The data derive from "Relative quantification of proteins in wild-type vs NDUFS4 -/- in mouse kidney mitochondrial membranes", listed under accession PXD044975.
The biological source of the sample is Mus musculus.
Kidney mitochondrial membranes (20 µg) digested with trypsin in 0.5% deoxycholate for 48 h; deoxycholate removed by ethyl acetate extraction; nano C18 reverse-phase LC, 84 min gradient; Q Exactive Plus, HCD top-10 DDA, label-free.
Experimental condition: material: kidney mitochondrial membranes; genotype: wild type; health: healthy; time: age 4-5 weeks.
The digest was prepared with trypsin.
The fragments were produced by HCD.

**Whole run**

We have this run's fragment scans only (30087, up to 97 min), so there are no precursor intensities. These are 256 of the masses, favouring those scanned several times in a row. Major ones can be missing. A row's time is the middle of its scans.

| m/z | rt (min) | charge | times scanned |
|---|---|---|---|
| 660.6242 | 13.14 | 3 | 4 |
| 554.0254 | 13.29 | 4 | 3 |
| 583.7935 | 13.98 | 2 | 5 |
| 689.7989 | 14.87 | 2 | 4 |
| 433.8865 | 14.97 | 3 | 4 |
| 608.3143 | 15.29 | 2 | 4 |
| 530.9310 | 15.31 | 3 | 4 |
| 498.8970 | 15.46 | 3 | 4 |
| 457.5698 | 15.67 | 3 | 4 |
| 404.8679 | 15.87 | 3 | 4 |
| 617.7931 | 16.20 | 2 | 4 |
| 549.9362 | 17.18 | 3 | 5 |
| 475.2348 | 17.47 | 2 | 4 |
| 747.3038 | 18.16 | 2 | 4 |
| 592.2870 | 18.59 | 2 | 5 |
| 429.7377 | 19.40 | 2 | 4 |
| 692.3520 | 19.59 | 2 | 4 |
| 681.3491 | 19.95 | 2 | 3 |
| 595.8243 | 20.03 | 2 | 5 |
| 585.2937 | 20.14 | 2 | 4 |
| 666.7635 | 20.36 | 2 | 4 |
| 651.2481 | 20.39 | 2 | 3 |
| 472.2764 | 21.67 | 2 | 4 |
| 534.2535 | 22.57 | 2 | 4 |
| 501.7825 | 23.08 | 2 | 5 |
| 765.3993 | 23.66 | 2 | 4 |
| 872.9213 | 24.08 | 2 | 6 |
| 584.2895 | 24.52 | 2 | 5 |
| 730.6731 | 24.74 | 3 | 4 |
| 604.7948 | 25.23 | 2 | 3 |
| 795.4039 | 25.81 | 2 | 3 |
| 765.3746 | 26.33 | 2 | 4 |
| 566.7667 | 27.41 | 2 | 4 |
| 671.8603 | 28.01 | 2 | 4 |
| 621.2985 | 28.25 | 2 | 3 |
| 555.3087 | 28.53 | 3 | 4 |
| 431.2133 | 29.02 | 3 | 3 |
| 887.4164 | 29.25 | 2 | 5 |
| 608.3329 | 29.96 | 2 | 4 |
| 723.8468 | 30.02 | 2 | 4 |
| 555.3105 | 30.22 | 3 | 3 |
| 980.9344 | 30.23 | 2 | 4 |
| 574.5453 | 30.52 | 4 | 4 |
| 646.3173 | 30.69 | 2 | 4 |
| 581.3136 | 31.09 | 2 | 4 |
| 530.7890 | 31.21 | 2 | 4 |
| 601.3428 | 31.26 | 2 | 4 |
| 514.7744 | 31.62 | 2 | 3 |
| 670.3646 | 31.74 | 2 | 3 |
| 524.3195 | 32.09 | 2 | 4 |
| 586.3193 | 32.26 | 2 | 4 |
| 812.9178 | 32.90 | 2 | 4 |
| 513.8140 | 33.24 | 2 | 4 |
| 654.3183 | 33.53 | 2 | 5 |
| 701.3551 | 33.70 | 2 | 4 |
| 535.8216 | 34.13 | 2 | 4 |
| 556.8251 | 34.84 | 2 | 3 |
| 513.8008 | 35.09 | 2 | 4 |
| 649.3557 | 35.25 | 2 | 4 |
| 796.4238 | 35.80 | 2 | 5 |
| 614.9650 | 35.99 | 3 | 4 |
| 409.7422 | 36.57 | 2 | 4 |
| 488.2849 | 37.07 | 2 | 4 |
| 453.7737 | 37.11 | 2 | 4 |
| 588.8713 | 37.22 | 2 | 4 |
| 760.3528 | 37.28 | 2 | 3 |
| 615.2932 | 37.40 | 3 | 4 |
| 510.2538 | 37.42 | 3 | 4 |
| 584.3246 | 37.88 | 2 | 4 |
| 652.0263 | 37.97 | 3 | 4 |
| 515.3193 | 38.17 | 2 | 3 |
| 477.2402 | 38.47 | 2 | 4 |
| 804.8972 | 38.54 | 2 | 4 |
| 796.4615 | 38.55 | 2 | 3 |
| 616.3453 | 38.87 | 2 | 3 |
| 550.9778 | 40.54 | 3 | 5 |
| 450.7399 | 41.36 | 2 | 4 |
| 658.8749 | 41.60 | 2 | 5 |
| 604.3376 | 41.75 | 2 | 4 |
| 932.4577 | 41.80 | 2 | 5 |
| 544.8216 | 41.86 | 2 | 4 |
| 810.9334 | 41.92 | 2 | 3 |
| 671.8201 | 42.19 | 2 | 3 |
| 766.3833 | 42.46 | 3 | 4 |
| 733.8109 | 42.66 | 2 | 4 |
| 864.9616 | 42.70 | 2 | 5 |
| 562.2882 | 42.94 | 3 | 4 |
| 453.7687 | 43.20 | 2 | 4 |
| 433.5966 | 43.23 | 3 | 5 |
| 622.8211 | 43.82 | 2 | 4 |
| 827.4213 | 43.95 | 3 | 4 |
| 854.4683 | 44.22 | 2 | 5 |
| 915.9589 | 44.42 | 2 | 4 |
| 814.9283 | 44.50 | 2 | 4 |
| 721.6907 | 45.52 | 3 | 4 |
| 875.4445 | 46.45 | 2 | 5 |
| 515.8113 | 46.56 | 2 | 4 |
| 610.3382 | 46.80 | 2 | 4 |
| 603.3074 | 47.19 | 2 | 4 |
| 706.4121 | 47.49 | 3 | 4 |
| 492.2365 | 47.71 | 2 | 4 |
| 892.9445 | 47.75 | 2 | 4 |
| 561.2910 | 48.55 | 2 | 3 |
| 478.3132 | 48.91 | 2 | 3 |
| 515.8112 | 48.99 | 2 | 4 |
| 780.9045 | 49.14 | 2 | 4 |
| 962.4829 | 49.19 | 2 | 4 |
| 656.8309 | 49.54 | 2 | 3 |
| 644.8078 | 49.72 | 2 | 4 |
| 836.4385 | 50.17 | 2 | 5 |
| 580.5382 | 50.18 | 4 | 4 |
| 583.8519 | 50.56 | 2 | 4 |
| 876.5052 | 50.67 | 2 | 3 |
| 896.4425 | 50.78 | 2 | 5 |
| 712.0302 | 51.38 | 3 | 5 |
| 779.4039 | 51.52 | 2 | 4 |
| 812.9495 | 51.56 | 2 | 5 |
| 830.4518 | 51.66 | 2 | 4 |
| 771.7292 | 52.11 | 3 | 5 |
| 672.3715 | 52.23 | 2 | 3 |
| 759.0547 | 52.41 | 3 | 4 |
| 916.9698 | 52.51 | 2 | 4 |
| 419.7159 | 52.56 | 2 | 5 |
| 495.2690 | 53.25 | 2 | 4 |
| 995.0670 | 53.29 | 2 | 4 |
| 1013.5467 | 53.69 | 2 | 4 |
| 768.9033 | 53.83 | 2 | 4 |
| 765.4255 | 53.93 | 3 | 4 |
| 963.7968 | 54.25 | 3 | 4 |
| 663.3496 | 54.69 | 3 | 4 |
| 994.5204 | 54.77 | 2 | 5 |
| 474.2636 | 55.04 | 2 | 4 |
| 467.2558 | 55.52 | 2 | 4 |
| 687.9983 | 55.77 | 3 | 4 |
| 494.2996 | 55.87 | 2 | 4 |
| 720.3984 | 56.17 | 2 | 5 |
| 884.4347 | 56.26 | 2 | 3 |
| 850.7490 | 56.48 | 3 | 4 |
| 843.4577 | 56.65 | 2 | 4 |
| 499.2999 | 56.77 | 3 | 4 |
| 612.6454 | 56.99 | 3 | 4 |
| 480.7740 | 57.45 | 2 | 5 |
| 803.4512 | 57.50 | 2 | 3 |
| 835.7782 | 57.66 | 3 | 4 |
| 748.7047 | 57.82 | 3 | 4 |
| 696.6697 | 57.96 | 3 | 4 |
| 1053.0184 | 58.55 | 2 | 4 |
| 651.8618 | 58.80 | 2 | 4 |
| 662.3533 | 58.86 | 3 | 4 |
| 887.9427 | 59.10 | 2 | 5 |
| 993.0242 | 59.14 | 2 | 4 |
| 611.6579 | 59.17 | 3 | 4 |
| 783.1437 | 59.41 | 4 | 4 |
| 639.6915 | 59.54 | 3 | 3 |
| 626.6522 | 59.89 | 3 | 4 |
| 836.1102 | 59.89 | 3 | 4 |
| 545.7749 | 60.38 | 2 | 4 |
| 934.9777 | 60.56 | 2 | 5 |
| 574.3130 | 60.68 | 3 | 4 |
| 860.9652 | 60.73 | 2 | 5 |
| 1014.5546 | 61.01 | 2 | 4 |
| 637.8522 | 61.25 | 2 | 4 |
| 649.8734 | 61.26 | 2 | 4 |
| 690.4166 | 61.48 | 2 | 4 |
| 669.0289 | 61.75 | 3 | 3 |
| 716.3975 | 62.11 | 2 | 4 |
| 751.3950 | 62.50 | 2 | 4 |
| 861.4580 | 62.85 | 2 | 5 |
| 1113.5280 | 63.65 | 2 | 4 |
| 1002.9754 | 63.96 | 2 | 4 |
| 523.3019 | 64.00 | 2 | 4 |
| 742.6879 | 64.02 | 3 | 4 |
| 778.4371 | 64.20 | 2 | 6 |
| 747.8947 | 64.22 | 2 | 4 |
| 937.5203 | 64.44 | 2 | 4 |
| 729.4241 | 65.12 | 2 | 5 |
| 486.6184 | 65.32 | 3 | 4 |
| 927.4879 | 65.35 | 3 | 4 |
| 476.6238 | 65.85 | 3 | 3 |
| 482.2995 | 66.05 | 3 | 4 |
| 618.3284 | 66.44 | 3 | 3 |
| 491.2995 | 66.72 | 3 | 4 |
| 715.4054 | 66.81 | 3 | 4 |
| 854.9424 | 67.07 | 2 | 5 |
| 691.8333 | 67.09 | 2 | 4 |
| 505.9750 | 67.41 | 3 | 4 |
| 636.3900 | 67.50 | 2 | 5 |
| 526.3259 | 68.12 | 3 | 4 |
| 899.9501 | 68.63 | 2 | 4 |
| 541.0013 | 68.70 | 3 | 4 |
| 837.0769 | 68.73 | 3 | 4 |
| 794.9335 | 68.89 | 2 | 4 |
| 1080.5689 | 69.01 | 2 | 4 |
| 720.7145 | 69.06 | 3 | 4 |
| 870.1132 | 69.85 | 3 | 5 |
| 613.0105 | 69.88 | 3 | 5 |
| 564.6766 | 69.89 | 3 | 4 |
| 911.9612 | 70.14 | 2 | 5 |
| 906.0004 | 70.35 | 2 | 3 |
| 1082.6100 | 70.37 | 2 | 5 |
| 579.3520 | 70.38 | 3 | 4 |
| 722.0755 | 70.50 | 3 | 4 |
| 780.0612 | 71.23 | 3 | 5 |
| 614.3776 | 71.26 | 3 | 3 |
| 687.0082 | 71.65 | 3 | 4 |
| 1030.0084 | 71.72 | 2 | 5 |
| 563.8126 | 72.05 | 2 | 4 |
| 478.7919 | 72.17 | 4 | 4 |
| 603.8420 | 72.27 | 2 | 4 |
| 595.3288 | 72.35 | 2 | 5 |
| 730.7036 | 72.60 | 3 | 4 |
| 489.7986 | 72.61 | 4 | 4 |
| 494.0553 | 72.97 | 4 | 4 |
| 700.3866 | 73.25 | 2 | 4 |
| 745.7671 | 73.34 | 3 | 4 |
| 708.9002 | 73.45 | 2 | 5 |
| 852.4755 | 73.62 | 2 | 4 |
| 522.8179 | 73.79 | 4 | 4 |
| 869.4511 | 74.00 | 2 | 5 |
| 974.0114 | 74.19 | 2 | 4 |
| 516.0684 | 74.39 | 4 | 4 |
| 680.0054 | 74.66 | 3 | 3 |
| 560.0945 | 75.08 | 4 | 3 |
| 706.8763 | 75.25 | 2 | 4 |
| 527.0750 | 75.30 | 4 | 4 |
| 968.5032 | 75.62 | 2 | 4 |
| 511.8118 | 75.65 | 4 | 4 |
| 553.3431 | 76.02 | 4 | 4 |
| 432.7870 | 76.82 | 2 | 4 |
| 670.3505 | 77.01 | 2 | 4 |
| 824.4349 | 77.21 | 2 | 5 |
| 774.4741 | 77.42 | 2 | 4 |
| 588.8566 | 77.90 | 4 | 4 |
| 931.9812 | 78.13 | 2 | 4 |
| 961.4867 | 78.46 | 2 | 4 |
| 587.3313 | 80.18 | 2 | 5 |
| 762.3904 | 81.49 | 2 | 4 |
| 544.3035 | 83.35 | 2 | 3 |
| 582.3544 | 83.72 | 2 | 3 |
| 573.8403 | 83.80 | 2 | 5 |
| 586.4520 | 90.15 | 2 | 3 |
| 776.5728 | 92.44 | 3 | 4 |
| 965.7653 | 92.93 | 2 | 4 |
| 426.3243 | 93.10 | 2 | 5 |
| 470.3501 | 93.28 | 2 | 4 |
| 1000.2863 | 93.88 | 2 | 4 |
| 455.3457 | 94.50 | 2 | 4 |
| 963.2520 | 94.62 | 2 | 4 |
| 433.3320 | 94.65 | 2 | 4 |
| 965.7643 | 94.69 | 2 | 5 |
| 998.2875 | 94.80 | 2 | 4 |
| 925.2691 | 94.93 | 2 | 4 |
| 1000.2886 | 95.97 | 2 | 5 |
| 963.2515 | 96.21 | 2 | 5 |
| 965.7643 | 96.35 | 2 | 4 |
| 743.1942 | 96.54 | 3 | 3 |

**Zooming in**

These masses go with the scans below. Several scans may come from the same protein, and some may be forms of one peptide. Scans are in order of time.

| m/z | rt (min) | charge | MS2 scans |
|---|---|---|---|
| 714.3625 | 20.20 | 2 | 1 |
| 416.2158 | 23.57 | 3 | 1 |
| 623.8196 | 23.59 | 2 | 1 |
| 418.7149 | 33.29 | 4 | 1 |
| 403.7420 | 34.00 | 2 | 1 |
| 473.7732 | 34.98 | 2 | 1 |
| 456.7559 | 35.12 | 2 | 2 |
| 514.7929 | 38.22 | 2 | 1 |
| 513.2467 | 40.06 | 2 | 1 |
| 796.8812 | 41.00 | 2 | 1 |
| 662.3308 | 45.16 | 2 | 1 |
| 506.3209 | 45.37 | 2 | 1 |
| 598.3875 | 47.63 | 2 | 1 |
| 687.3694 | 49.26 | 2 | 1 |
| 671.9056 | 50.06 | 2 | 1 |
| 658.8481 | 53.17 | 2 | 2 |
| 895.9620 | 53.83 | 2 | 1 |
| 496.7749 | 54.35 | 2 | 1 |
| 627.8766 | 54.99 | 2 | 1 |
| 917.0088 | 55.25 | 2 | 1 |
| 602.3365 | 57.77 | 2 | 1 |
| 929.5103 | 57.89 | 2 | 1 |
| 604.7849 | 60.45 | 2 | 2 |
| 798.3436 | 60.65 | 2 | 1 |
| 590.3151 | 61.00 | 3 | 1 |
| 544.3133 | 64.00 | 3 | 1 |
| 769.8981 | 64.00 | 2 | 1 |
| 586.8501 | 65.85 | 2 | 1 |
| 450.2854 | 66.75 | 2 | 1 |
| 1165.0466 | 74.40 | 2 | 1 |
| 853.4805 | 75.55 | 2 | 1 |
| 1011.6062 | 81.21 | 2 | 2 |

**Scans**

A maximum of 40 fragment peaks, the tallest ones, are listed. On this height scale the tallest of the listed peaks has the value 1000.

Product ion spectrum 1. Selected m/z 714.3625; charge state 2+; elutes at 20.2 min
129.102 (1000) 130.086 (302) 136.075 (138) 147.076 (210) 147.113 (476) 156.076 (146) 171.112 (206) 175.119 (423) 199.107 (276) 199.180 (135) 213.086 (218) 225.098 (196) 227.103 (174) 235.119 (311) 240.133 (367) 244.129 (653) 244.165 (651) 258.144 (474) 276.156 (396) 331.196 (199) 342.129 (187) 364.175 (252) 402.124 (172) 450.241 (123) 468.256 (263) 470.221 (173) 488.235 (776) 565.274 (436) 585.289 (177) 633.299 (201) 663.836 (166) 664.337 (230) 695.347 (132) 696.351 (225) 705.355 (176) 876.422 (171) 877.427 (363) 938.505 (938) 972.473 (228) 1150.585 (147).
Top hit: TPEKEFIDHSPK, 99%
Peak annotations:
129.102 y1-H2O
244.165 y2
147.113 y1
565.274 y5-H2O
130.086 y1-NH3
199.107 b2
468.256 y4
664.337 y11++ M+1
972.473 y8
171.112 a2
331.196 y3
585.289 b5
705.355 precursor-H2O++
663.836 y11++
450.241 y4-H2O

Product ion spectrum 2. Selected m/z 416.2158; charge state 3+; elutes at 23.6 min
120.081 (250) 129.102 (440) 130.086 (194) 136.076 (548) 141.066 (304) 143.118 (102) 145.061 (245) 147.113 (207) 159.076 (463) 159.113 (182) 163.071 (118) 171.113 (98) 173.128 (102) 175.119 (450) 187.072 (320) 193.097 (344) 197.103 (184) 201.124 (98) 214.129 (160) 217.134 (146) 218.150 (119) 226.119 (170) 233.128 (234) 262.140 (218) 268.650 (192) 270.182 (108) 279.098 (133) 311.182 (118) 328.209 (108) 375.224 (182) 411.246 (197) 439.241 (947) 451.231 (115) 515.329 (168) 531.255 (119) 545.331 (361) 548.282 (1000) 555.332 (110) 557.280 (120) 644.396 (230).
Top hit: GRPQPYPFER, 99%
Peak annotations:
548.282 y4
439.241 b4
136.076 immonium Y
175.119 y1
120.081 immonium F
411.246 a4
268.650 b5++
197.103 b2-NH3
226.119 y3++
214.129 b2
531.255 y4-NH3
311.182 b3
451.231 y3

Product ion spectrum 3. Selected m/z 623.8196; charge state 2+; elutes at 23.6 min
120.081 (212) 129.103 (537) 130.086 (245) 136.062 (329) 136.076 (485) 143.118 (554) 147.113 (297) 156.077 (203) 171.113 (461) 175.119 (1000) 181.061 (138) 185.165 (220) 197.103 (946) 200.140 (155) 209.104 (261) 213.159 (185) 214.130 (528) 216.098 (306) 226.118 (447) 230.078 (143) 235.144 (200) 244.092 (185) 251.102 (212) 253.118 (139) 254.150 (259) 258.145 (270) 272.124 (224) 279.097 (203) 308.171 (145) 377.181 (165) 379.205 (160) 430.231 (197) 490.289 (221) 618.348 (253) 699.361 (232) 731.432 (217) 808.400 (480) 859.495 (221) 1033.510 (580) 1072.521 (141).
Top hit: GRPQPYPFER, 70%
Peak annotations:
175.119 y1
197.103 b2-NH3
1033.510 y8
214.130 b2
136.076 immonium Y
808.400 y6
699.361 b6
120.081 immonium F
1072.521 b9

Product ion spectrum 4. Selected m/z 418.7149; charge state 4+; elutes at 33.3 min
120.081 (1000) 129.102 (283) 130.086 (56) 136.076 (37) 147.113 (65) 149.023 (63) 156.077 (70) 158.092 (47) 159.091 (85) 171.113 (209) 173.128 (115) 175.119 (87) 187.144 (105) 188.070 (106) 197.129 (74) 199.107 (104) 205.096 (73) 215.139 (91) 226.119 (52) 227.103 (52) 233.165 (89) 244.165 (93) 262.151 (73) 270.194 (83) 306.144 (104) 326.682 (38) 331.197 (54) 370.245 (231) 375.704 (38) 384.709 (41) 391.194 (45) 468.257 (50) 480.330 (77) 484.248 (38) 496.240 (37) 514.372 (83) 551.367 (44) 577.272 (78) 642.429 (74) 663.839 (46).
Against scan 1, this peptide measures about 244.12 Da heavier. Shared peaks include that scan's y1, y2, y3, y4 and y11++.
Top hit: FPTPEKEFIDHSPK, 90%
Peak annotations:
120.081 immonium F
129.102 y1-H2O
244.165 y2
147.113 y1
130.086 y1-NH3
331.197 y3
226.119 y4-NH3++
468.257 y4
663.839 y11++

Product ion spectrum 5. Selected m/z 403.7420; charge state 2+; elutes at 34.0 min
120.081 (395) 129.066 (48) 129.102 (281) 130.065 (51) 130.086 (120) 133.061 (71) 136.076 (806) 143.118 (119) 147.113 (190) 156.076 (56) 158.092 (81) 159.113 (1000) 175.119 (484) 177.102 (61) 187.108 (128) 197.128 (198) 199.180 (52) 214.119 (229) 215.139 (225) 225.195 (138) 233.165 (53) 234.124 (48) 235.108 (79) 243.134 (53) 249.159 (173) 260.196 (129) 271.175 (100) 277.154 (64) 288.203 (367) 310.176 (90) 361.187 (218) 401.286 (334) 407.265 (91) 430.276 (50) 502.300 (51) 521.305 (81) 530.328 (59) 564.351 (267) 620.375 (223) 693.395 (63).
Top hit: SVVNFLK, 99%
Peak annotations:
159.113 a2
120.081 immonium F
129.102 y1-H2O
620.375 y5
361.187 internal VNF
147.113 y1
260.196 y2
187.108 b2
130.086 y1-NH3
407.265 y3
521.305 y4

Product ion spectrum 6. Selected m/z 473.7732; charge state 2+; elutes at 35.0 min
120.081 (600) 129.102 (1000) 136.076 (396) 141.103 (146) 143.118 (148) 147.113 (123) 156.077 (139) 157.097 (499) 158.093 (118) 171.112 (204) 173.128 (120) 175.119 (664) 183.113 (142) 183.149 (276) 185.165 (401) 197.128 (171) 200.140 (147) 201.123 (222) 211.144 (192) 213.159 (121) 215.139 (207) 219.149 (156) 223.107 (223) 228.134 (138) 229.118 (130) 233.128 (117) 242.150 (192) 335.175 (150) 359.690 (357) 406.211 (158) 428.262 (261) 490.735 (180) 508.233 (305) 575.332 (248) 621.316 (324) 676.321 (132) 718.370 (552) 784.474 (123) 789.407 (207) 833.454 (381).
Top hit: IGGSLLAGMK, 90%
Peak annotations:
129.102 y1-H2O
833.454 y9
171.112 b2
406.211 y4
335.175 y3
143.118 a2
200.140 a3
228.134 b3
147.113 y1

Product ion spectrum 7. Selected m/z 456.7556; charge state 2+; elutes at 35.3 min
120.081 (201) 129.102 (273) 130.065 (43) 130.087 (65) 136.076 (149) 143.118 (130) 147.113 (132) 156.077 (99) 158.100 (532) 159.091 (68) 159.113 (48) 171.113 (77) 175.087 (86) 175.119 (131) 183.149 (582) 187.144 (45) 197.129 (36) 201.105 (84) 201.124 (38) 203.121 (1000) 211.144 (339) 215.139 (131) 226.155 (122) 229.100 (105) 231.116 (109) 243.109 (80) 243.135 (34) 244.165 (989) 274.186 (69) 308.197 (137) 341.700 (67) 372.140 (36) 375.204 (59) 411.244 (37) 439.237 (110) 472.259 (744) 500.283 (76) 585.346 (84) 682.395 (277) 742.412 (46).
Top hit: MVPLPMPK, 99%
Peak annotations:
203.121 a2
244.165 y2
472.259 y4
183.149 internal PL-CO
211.144 internal PL
682.395 y6
129.102 y1-H2O
308.197 internal PLP
147.113 y1
226.155 y2-H2O
439.237 internal PLPM
231.116 b2
229.100 internal PM
585.346 y5
201.105 internal PM-CO
341.700 y6++
130.087 y1-NH3
375.204 y3
197.129 internal VP

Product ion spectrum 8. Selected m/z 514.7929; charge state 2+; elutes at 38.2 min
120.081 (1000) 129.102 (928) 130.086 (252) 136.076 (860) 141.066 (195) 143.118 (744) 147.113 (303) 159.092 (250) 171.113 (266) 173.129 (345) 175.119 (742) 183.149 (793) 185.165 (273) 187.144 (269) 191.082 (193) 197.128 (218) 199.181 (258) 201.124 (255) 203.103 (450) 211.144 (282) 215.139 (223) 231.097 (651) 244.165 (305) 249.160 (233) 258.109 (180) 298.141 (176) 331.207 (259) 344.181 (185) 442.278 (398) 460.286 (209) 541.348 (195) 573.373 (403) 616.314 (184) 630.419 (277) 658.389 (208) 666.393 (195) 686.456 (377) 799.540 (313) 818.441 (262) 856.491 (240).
Top hit: PLTWLSSPK, 45%
Peak annotations:
129.102 y1-H2O
183.149 a2
244.165 y2
147.113 y1
211.144 b2
818.441 y7
130.086 y1-NH3
159.092 immonium W

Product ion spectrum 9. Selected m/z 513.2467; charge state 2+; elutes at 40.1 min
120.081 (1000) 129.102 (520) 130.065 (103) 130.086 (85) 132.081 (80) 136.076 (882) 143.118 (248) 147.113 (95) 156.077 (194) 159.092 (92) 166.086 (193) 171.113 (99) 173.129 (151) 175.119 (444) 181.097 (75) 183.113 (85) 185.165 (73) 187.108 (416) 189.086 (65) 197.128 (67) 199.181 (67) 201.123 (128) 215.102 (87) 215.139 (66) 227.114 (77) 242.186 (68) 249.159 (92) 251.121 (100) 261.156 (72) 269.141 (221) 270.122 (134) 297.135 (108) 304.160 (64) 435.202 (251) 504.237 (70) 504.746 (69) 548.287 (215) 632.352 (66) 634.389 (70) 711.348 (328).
Top hit: QWYLMER, 99%
Peak annotations:
136.076 immonium Y
175.119 y1
711.348 y5
435.202 y3
548.287 y4
297.135 b2-H2O
159.092 immonium W
504.237 precursor-H2O++
304.160 y2

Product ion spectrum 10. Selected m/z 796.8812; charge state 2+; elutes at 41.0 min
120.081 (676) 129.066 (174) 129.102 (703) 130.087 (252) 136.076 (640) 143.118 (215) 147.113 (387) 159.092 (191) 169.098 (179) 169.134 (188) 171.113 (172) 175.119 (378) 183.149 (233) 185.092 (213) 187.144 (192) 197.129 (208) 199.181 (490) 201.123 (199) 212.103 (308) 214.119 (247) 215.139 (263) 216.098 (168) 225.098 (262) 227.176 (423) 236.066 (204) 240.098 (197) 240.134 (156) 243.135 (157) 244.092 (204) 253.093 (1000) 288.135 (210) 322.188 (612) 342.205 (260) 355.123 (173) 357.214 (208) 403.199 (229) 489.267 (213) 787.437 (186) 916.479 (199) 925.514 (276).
Top hit: ASQQDFENALN[Deamidated]QVK, 70%
Peak annotations:
129.102 y1-H2O
120.081 immonium F
147.113 y1
130.087 y1-NH3
489.267 y4
357.214 y3-NH3
916.479 y8
787.437 y7

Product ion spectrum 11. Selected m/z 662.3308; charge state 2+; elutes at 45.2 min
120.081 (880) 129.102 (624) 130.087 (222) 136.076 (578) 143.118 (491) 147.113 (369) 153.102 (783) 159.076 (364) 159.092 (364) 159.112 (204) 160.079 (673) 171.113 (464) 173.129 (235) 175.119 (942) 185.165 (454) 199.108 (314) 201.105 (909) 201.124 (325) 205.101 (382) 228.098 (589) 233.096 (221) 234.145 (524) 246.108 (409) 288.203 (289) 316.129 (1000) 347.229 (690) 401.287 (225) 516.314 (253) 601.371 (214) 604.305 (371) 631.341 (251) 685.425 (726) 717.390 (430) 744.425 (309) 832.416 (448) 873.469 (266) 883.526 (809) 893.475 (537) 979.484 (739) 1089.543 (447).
Top hit: TGSVFDISNLDR, 99%
Peak annotations:
175.119 y1
120.081 immonium F
979.484 y8
228.098 b3-H2O
832.416 y7
717.390 y6
246.108 b3
604.305 y5
159.076 b2

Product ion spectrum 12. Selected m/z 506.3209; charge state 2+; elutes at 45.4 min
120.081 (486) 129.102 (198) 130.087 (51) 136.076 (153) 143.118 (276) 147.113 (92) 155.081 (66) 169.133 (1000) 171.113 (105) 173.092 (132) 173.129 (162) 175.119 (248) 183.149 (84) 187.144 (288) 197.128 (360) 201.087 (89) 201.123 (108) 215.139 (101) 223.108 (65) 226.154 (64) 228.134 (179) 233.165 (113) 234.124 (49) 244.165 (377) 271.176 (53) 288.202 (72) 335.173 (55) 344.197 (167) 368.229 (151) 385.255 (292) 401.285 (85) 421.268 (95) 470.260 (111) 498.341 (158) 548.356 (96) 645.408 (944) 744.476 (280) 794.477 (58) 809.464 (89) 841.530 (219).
Top hit: AVPVFIPLR, 99%
Peak annotations:
169.133 internal VP-CO
645.408 y5
120.081 immonium F
197.128 internal VP
385.255 y3
744.476 y6
143.118 a2
175.119 y1
841.530 y7
344.197 internal PVF
498.341 y4
368.229 y3-NH3
171.113 b2
421.268 y7++
288.202 y2
271.176 y2-NH3

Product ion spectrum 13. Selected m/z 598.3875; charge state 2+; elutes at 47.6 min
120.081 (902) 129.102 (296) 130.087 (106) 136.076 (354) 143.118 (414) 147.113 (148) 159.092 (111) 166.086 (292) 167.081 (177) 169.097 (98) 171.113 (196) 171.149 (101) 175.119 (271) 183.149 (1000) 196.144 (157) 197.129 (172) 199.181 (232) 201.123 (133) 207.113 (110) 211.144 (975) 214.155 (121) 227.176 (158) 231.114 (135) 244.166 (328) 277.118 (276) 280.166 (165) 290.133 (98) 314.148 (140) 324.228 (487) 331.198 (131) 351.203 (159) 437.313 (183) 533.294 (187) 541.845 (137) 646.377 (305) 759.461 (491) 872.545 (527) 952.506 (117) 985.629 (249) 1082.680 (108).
Top hit: IPLILLTTSPK, 99%
Peak annotations:
183.149 a2
211.144 b2
872.545 y8
759.461 y7
324.228 b3
244.166 y2
646.377 y6
129.102 y1-H2O
985.629 y9
199.181 internal LI-CO
533.294 y5
437.313 b4
227.176 internal LI
147.113 y1
541.845 y10++
331.198 y3
1082.680 y10
130.087 y1-NH3
290.133 internal TTS

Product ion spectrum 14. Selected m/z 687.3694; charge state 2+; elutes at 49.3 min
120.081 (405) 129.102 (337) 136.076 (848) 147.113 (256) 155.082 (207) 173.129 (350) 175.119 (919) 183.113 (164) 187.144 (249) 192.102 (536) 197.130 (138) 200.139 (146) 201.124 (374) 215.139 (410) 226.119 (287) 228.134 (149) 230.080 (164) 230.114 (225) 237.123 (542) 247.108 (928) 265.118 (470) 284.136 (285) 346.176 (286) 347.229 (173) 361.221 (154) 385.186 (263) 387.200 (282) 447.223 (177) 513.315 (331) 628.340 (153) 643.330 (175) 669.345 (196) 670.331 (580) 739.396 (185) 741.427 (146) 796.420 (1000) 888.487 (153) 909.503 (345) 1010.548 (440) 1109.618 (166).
Top hit: YTVTLGGTSFTVK, 99%
Peak annotations:
796.420 y8
247.108 b2-H2O
136.076 immonium Y
237.123 a2
265.118 b2
1010.548 y10
215.139 internal TL
120.081 immonium F
201.124 internal TV
173.129 internal TV-CO
909.503 y9
129.102 y1-H2O
346.176 b3-H2O
147.113 y1
187.144 internal TL-CO
739.396 y7
447.223 b4-H2O
347.229 y3
1109.618 y11
183.113 internal TV-H2O
228.134 internal LGG
197.130 internal TL-H2O

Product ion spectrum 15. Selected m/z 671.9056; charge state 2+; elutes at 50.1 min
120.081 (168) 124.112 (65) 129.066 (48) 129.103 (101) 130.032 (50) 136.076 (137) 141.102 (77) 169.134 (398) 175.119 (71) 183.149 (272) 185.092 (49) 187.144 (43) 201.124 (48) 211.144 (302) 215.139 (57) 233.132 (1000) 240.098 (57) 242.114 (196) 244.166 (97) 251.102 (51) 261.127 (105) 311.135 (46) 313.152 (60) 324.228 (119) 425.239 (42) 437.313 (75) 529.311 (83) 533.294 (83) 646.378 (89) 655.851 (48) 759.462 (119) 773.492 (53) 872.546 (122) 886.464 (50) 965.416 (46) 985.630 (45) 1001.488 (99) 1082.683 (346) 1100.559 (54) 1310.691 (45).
Relative to scan 13, the neutral mass is about 147.04 Da heavier. Shared peaks include that scan's y2, y5, y6, y7, y8, y9 and y10.
Top hit: M[Oxidation]IPLILLTTSPK, 99%
Peak annotations:
233.132 a2
1082.683 y10
872.546 y8
324.228 internal IPL
759.462 y7
261.127 b2
129.103 y1-H2O
244.166 y2
646.378 y6
533.294 y5
437.313 internal IPLI
985.630 y9

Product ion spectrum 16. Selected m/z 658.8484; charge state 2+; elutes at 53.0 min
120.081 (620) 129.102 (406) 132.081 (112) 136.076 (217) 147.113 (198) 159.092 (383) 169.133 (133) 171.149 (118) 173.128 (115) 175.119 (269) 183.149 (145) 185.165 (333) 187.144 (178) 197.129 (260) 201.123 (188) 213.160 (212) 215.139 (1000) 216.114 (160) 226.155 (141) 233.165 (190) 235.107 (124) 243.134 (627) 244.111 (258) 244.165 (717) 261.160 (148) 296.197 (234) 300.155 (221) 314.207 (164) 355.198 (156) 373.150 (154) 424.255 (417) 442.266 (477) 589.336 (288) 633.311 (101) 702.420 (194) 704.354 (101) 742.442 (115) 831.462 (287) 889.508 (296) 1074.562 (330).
Top hit: LEGWELFPTPK, 99%
Peak annotations:
215.139 a2
244.165 y2
243.134 b2
120.081 immonium F
442.266 y4
424.255 y4-H2O
129.102 y1-H2O
159.092 immonium W
1074.562 y9
589.336 y5
831.462 y7
300.155 b3
147.113 y1
702.420 y6
233.165 internal LF-CO
373.150 internal EGW
261.160 internal LF
226.155 y2-H2O

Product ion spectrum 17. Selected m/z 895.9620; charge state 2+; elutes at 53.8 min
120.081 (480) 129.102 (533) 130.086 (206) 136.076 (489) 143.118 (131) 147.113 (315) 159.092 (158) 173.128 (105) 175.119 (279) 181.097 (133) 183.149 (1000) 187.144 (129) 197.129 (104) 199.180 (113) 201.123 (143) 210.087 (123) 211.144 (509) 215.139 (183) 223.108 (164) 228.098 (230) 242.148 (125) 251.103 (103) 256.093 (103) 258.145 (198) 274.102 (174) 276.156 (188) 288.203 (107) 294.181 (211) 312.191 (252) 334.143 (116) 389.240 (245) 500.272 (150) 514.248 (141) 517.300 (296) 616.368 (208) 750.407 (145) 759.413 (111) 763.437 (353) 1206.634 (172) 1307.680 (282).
Top hit: DGTPLTSDQIFVQLEK, 99%
Peak annotations:
129.102 y1-H2O
120.081 immonium F
763.437 y6
147.113 y1
517.300 y4
1307.680 y11
312.191 internal TPL
389.240 y3
294.181 internal TPL-H2O
616.368 y5
130.086 y1-NH3
258.145 y2-H2O
276.156 y2
274.102 b3
1206.634 y10
500.272 y4-NH3
750.407 y13-H2O++
514.248 internal PLTSD
759.413 y13++
256.093 b3-H2O

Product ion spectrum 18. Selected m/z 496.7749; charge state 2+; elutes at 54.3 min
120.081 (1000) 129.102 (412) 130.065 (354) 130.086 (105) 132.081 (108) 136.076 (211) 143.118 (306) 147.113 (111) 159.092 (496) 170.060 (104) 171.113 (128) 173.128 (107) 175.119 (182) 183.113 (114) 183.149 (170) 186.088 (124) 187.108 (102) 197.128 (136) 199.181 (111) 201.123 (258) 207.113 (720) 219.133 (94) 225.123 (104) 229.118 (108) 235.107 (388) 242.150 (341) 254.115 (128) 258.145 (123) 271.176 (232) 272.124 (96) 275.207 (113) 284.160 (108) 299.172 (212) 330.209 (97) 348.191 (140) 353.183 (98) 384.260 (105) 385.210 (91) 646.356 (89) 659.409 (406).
Top hit: INALSFQSL, 45%
Peak annotations:
120.081 immonium F
201.123 y2-H2O
271.176 a3
299.172 b3
348.191 internal LSF
219.133 y2
646.356 b6

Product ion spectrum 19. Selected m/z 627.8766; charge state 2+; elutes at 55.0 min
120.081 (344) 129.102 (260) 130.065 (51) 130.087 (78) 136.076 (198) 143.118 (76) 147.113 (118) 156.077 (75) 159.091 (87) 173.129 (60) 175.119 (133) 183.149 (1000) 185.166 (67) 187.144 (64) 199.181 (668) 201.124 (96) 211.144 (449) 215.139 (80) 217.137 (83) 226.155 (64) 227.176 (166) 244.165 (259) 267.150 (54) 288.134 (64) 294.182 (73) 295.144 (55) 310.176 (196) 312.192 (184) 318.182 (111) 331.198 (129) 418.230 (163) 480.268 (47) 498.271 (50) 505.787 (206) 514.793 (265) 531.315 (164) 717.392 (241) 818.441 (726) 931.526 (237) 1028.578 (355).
Top hit: LLPLTWLSSPK, 99%
Peak annotations:
183.149 internal LP-CO
818.441 y7
199.181 a2
211.144 internal LP
1028.578 y9
514.793 y9++
129.102 y1-H2O
244.165 y2
717.392 y6
931.526 y8
505.787 y9-H2O++
312.192 internal PLT
227.176 b2
531.315 y5
418.230 y4
331.198 y3
147.113 y1
201.124 internal LS
159.091 immonium W
215.139 internal LT
130.087 y1-NH3
294.182 internal PLT-H2O
288.134 internal TW
187.144 internal LT-CO
226.155 y2-H2O
173.129 internal LS-CO
498.271 internal PLTW

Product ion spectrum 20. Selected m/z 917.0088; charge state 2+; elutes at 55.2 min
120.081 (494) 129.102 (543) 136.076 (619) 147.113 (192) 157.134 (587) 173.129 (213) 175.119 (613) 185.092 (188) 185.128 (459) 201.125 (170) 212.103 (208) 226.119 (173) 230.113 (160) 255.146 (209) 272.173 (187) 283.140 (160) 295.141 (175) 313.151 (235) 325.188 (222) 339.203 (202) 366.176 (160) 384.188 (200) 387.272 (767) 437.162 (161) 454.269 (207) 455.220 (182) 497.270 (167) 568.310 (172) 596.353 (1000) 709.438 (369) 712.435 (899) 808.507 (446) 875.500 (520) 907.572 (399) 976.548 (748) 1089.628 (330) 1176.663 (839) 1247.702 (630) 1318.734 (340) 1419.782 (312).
Top hit: ALAGTTAASLTYPLDLVR, 99%
Peak annotations:
712.435 y6
1176.663 y10
387.272 y3
976.548 y8
1247.702 y11
136.076 immonium Y
175.119 y1
157.134 a2
875.500 y7
185.128 b2
1318.734 y12
1089.628 y9
1419.782 y13
173.129 internal SL-CO
212.103 internal AGT-H2O
568.310 b7-H2O
201.125 internal SL
497.270 b6-H2O
230.113 internal AGT

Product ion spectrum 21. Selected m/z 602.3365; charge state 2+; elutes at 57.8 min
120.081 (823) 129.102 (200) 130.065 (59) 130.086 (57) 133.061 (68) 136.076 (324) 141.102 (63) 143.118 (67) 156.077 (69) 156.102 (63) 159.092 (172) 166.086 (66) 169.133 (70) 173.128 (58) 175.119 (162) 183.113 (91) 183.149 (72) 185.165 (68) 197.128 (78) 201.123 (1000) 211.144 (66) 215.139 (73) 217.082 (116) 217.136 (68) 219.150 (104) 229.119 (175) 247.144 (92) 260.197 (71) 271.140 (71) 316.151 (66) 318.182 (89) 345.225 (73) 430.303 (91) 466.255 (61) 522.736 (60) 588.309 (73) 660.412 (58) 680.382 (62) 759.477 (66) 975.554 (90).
Top hit: DISEVMVGILK, 99%
Peak annotations:
201.123 a2
129.102 y1-H2O
229.119 b2
430.303 y4
975.554 y9
260.197 y2
316.151 b3
759.477 y7
660.412 y6
130.086 y1-NH3

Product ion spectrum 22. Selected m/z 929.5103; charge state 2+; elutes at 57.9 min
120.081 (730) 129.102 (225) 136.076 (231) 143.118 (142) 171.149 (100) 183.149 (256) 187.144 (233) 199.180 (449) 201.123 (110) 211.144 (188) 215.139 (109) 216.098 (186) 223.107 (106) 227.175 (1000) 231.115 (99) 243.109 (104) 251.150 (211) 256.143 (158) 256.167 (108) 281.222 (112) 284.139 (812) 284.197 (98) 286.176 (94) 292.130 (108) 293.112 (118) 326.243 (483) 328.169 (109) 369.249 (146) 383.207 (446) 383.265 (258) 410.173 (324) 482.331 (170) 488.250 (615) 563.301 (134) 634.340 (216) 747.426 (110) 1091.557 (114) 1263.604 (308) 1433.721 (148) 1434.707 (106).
Top hit: ILVVGIGN[Deamidated]SAADIASELSK, 98%
Peak annotations:
227.175 b2
326.243 b3
199.180 a2
1263.604 y13
129.102 y1-H2O
634.340 y6
482.331 b5
1433.721 y15
369.249 internal LVVG
563.301 y5
1091.557 y11
747.426 y7
256.167 internal VVG

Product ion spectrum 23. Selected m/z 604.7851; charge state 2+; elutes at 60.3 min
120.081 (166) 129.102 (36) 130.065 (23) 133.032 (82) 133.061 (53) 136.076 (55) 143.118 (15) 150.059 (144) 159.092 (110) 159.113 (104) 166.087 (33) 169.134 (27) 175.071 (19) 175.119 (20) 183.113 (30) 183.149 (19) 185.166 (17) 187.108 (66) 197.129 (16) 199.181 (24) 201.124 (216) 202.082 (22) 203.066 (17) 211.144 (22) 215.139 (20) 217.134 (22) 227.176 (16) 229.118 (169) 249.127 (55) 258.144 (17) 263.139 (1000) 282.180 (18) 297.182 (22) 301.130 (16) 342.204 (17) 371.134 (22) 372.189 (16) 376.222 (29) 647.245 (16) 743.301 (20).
Top hit: DSWNSGIISVM, 80%
Peak annotations:
150.059 y1
159.092 immonium W
249.127 y2
371.134 b3-H2O
743.301 b7-NH3
175.071 a2
203.066 b2
647.245 b6

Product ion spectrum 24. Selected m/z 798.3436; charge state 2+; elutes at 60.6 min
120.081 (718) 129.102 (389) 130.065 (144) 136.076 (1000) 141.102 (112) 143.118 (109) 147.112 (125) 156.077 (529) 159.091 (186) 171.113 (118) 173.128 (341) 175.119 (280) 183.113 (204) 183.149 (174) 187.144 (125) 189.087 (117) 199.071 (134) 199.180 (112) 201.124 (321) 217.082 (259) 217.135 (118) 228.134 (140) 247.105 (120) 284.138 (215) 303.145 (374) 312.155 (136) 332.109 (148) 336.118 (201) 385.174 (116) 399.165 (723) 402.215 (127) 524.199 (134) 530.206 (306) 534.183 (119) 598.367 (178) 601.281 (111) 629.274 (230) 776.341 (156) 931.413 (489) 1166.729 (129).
Top hit: ISEDGYPWDMVFH, 85%
Peak annotations:
136.076 immonium Y
399.165 internal PWD
120.081 immonium F
156.077 y1
931.413 y7
303.145 y2
173.128 a2
201.124 b2
530.206 internal PWDM
217.082 internal SE
629.274 internal PWDMV
284.138 internal PW
183.113 b2-H2O
336.118 internal DGY
159.091 immonium W
776.341 internal PWDMVF
332.109 internal SED
312.155 b3-H2O
199.071 internal SE-H2O
402.215 y3
189.087 internal SE-CO

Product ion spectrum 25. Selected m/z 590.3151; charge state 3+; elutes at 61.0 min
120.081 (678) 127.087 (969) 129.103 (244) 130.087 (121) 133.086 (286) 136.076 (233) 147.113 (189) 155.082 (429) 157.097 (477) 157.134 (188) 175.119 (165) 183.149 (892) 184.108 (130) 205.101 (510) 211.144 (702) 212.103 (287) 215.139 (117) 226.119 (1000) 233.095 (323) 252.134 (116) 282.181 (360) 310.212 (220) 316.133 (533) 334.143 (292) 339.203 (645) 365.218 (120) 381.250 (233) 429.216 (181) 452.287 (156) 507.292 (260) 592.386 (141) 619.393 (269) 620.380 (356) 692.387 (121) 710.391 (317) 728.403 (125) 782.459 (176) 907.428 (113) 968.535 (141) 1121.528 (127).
Top hit: GPPIVALVDHVMEYTK, 90%
Peak annotations:
127.087 a2
155.082 b2
129.103 y1-H2O
136.076 immonium Y
147.113 y1
1121.528 y9
130.087 y1-NH3
365.218 b4
252.134 b3
907.428 y7

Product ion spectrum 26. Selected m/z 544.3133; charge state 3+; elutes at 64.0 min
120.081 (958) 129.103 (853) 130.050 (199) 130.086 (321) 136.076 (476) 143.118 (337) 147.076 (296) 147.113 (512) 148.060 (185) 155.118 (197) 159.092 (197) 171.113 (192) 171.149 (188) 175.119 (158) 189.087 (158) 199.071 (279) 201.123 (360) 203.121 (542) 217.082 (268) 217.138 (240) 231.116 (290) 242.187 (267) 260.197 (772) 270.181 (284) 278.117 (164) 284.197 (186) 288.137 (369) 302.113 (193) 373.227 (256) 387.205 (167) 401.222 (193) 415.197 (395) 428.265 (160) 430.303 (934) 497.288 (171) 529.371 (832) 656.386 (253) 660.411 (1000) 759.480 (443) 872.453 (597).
Relative to scan 21, this peptide measures about 427.26 Da heavier. Recurring here: that scan's y2, y4, y6 and y7.
Top hit: KLWDISEVMVGILK, 99%
Peak annotations:
660.411 y6
430.303 y4
129.103 y1-H2O
529.371 y5
260.197 y2
872.453 b7
203.121 internal VM-CO
147.113 y1
759.480 y7
415.197 internal LWD
288.137 internal MVG
201.123 internal IS
143.118 internal GI-CO
130.086 y1-NH3
231.116 internal VM
270.181 internal VGI
199.071 internal SE-H2O
217.082 internal SE
242.187 b2
159.092 immonium W
302.113 internal WD
401.222 internal MVGI
171.113 internal GI
284.197 internal GIL
387.205 internal VMVG
428.265 b3
189.087 internal SE-CO

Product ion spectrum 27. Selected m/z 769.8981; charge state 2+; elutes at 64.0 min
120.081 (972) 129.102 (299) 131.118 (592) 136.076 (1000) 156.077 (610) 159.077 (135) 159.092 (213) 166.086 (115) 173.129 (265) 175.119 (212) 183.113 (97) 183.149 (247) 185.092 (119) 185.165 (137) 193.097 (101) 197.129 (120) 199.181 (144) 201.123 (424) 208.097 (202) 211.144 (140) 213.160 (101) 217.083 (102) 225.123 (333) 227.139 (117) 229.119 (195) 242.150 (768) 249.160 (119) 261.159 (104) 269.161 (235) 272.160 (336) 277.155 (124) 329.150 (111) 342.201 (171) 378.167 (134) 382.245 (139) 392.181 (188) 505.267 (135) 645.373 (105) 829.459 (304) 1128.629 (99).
Top hit: LQFDYVDLYLIH, 55%
Peak annotations:
136.076 immonium Y
120.081 immonium F
242.150 b2
156.077 y1
201.123 internal DL-CO
225.123 b2-NH3
269.161 y2
229.119 internal DL
392.181 internal DLY
382.245 y3
505.267 internal DLYL
378.167 internal DYV
277.155 internal LY
249.160 internal LY-CO

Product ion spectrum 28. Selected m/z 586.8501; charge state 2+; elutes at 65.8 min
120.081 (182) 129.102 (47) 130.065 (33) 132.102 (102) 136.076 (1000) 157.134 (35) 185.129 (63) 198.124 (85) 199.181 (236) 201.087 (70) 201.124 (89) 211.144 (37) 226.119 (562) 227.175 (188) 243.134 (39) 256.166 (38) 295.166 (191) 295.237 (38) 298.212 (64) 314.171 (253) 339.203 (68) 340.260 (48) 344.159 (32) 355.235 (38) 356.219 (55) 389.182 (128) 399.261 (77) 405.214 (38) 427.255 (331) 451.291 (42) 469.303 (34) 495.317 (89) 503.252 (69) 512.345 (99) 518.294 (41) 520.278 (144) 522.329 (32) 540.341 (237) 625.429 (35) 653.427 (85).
Top hit: EIIAIPIFEK, 75%; or EIIAIIPFEK, 20%
The peaks leave doubt about the order of one residue pair.
Peak annotations for the leading candidate:
427.255 b4
540.341 b5
120.081 immonium F
512.345 a5
399.261 a4
356.219 b3
129.102 y1-H2O
518.294 y4-H2O
243.134 b2
405.214 y3-H2O
522.329 y9++

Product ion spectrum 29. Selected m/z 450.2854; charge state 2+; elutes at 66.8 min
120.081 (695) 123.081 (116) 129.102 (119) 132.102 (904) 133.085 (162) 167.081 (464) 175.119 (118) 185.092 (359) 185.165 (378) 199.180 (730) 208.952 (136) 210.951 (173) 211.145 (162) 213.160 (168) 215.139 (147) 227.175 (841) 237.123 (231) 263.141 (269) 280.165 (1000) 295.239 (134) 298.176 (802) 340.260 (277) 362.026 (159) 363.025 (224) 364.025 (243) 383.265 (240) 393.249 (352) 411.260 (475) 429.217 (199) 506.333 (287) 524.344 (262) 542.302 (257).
Top hit: IILPSLML, 90%; or IIIPSLML, 5%
The I/L forms fit the peaks equally well.
Peak annotations for the leading candidate:
280.165 internal LPS-H2O
132.102 y1
227.175 b2
298.176 internal LPS
199.180 a2
411.260 internal ILPS
506.333 b5-H2O
340.260 b3
263.141 y2
524.344 b5
542.302 y5-H2O
429.217 internal PSLM

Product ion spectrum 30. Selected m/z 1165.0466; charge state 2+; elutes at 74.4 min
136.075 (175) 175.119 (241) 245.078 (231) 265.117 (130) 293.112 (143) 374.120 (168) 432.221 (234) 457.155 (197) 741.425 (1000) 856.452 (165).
Top hit: DEETYEVFAELFDPVIQER, 90%
Peak annotations:
741.425 y6
175.119 y1
432.221 y3
245.078 b2
457.155 b4-H2O
136.075 immonium Y
374.120 b3
856.452 y7
293.112 internal YE
265.117 internal TY

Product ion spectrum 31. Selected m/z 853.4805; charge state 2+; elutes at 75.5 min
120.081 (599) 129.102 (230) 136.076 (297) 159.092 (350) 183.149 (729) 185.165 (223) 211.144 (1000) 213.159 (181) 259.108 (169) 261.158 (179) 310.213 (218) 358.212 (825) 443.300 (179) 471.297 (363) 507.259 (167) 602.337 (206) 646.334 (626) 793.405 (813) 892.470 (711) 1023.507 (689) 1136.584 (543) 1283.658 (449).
Top hit: VLPLFLMVFPGMVSR, 99%
Peak annotations:
211.144 internal LP
358.212 internal PLF
793.405 y7
183.149 internal LP-CO
892.470 y8
1023.507 y9
646.334 y6
120.081 immonium F
1136.584 y10
1283.658 y11
471.297 internal LPLF
185.165 a2
310.213 b3
602.337 internal PLFLM
213.159 b2
261.158 internal LF

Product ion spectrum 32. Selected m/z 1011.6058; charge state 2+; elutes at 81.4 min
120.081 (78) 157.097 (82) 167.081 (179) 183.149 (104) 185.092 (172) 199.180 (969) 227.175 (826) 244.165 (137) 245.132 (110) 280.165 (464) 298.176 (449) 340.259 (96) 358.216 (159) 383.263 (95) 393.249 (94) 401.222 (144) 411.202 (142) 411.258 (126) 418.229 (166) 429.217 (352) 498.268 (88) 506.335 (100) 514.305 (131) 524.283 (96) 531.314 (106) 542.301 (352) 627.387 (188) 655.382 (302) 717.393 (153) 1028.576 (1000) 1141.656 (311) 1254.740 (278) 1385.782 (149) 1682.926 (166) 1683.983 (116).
Against scan 19, the neutral mass is about 767.46 Da heavier. Recurring here: that scan's b2, y2, y4, y5, y6 and y9.
Top hit: IILPSLMLLPLTWLSSPK, 99%
Peak annotations:
1028.576 y9
199.180 a2
227.175 b2
280.165 internal LPS-H2O
298.176 internal LPS
429.217 internal PSLM
542.301 internal PSLML
1141.656 y10
655.382 internal PSLMLL
1254.740 y11
167.081 internal PS-H2O
185.092 internal PS
418.229 y4
358.216 internal LML
717.393 y6
1385.782 y12
244.165 y2
514.305 internal LTWL
411.258 internal ILPS
245.132 internal LM
531.314 y5
506.335 b5-H2O
340.259 b3
498.268 internal PLTW
157.097 internal PS-CO

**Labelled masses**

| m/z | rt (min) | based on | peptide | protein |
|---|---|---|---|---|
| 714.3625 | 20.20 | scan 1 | TPEKEFIDHSPK | Ndufb5 |
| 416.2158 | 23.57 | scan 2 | GRPQPYPFER | Slc25a42 |
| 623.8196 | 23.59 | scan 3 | GRPQPYPFER (uncertain) | Slc25a42, if the peptide is right |
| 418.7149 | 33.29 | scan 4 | FPTPEKEFIDHSPK | Ndufb5 |
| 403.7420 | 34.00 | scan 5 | SVVNFLK | Crat |
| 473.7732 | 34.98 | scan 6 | IGGSLLAGMK | Sco1 |
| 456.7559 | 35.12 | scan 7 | MVPLPMPK | Crat |
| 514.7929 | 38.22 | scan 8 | PLTWLSSPK (only a guess) | Mtnd4, if the peptide is right |
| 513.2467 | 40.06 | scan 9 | QWYLMER | Ndufa1 |
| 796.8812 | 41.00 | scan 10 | ASQQDFENALN[Deamidated]QVK (uncertain) | Eci2, if the peptide is right |
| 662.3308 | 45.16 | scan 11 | TGSVFDISNLDR | Ckmt1 |
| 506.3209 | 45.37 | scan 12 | AVPVFIPLR | Kyat3 |
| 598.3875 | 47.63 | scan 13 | IPLILLTTSPK | Mtnd4 |
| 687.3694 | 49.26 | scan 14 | YTVTLGGTSFTVK | Fam210a |
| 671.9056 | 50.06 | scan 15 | M[Oxidation]IPLILLTTSPK | Mtnd4 |
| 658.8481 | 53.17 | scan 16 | LEGWELFPTPK | Ndufa11 |
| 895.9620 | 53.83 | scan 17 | DGTPLTSDQIFVQLEK | Crat |
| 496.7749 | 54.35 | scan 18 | INALSFQSL (only a guess) | Knl1, if the peptide is right |
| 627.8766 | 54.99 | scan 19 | LLPLTWLSSPK | Mtnd4 |
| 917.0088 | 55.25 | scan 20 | ALAGTTAASLTYPLDLVR | Slc25a42 |
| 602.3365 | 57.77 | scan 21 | DISEVMVGILK | Rdh14 |
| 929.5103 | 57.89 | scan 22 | ILVVGIGN[Deamidated]SAADIASELSK | Fmo2 |
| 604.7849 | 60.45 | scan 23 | DSWNSGIISVM (uncertain) | Micos13, if the peptide is right |
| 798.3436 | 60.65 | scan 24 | ISEDGYPWDMVFH | Fmo2 |
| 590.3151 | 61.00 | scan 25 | GPPIVALVDHVMEYTK | Crat |
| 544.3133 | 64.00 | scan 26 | KLWDISEVMVGILK | Rdh14 |
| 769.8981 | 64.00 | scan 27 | LQFDYVDLYLIH (uncertain) | Akr1c21, if the peptide is right |
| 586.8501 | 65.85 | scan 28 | EIIAIPIFEK (uncertain) | Knl1, if the peptide is right |
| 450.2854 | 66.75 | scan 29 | IILPSLML | Mtnd4 |
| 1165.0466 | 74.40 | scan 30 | DEETYEVFAELFDPVIQER | Ckmt1 |
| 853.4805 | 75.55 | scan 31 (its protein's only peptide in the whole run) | VLPLFLMVFPGMVSR | Slc5a11 (rests on one peptide) |
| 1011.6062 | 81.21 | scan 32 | IILPSLMLLPLTWLSSPK | Mtnd4 |

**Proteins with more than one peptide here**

- Scans 1 and 4: 2 peptides of NADH dehydrogenase [ubiquinone] 1 beta subcomplex subunit 5, mitochondrial (Ndufb5, Q9CQH3). These scans cover residues 171-184 of its 189 residues.
- Scans 2 and 20: 2 peptides of Mitochondrial coenzyme A transporter SLC25A42 (Slc25a42, Q8R0Y8). These scans cover residues 139-156 and 220-229 of its 318 residues. Scan 3 may belong here too.
- Scans 5, 7, 17 and 25: 4 peptides of Carnitine O-acetyltransferase (Crat, P47934). These scans cover residues 189-195, 220-235, 348-363 and 372-379 of its 626 residues.
- Scans 11 and 30: 2 peptides of Creatine kinase U-type, mitochondrial (Ckmt1, P30275). These scans cover residues 112-130 and 364-375 of its 418 residues.
- Scans 13, 15, 19, 29 and 32: 5 peptides of NADH-ubiquinone oxidoreductase chain 4 (Mtnd4, P03911). These scans cover residues 4-21 and 441-452 of its 459 residues. Scan 8 may belong here too.
- Scans 21 and 26: 2 peptides of Retinol dehydrogenase 14 (Rdh14, Q9ERI6). These scans cover residues 321-334 of its 334 residues.
- Scans 22 and 24: 2 peptides of Dimethylaniline monooxygenase [N-oxide-forming] 2 (Fmo2, Q8K2I3). These scans cover residues 187-205 and 224-236 of its 535 residues.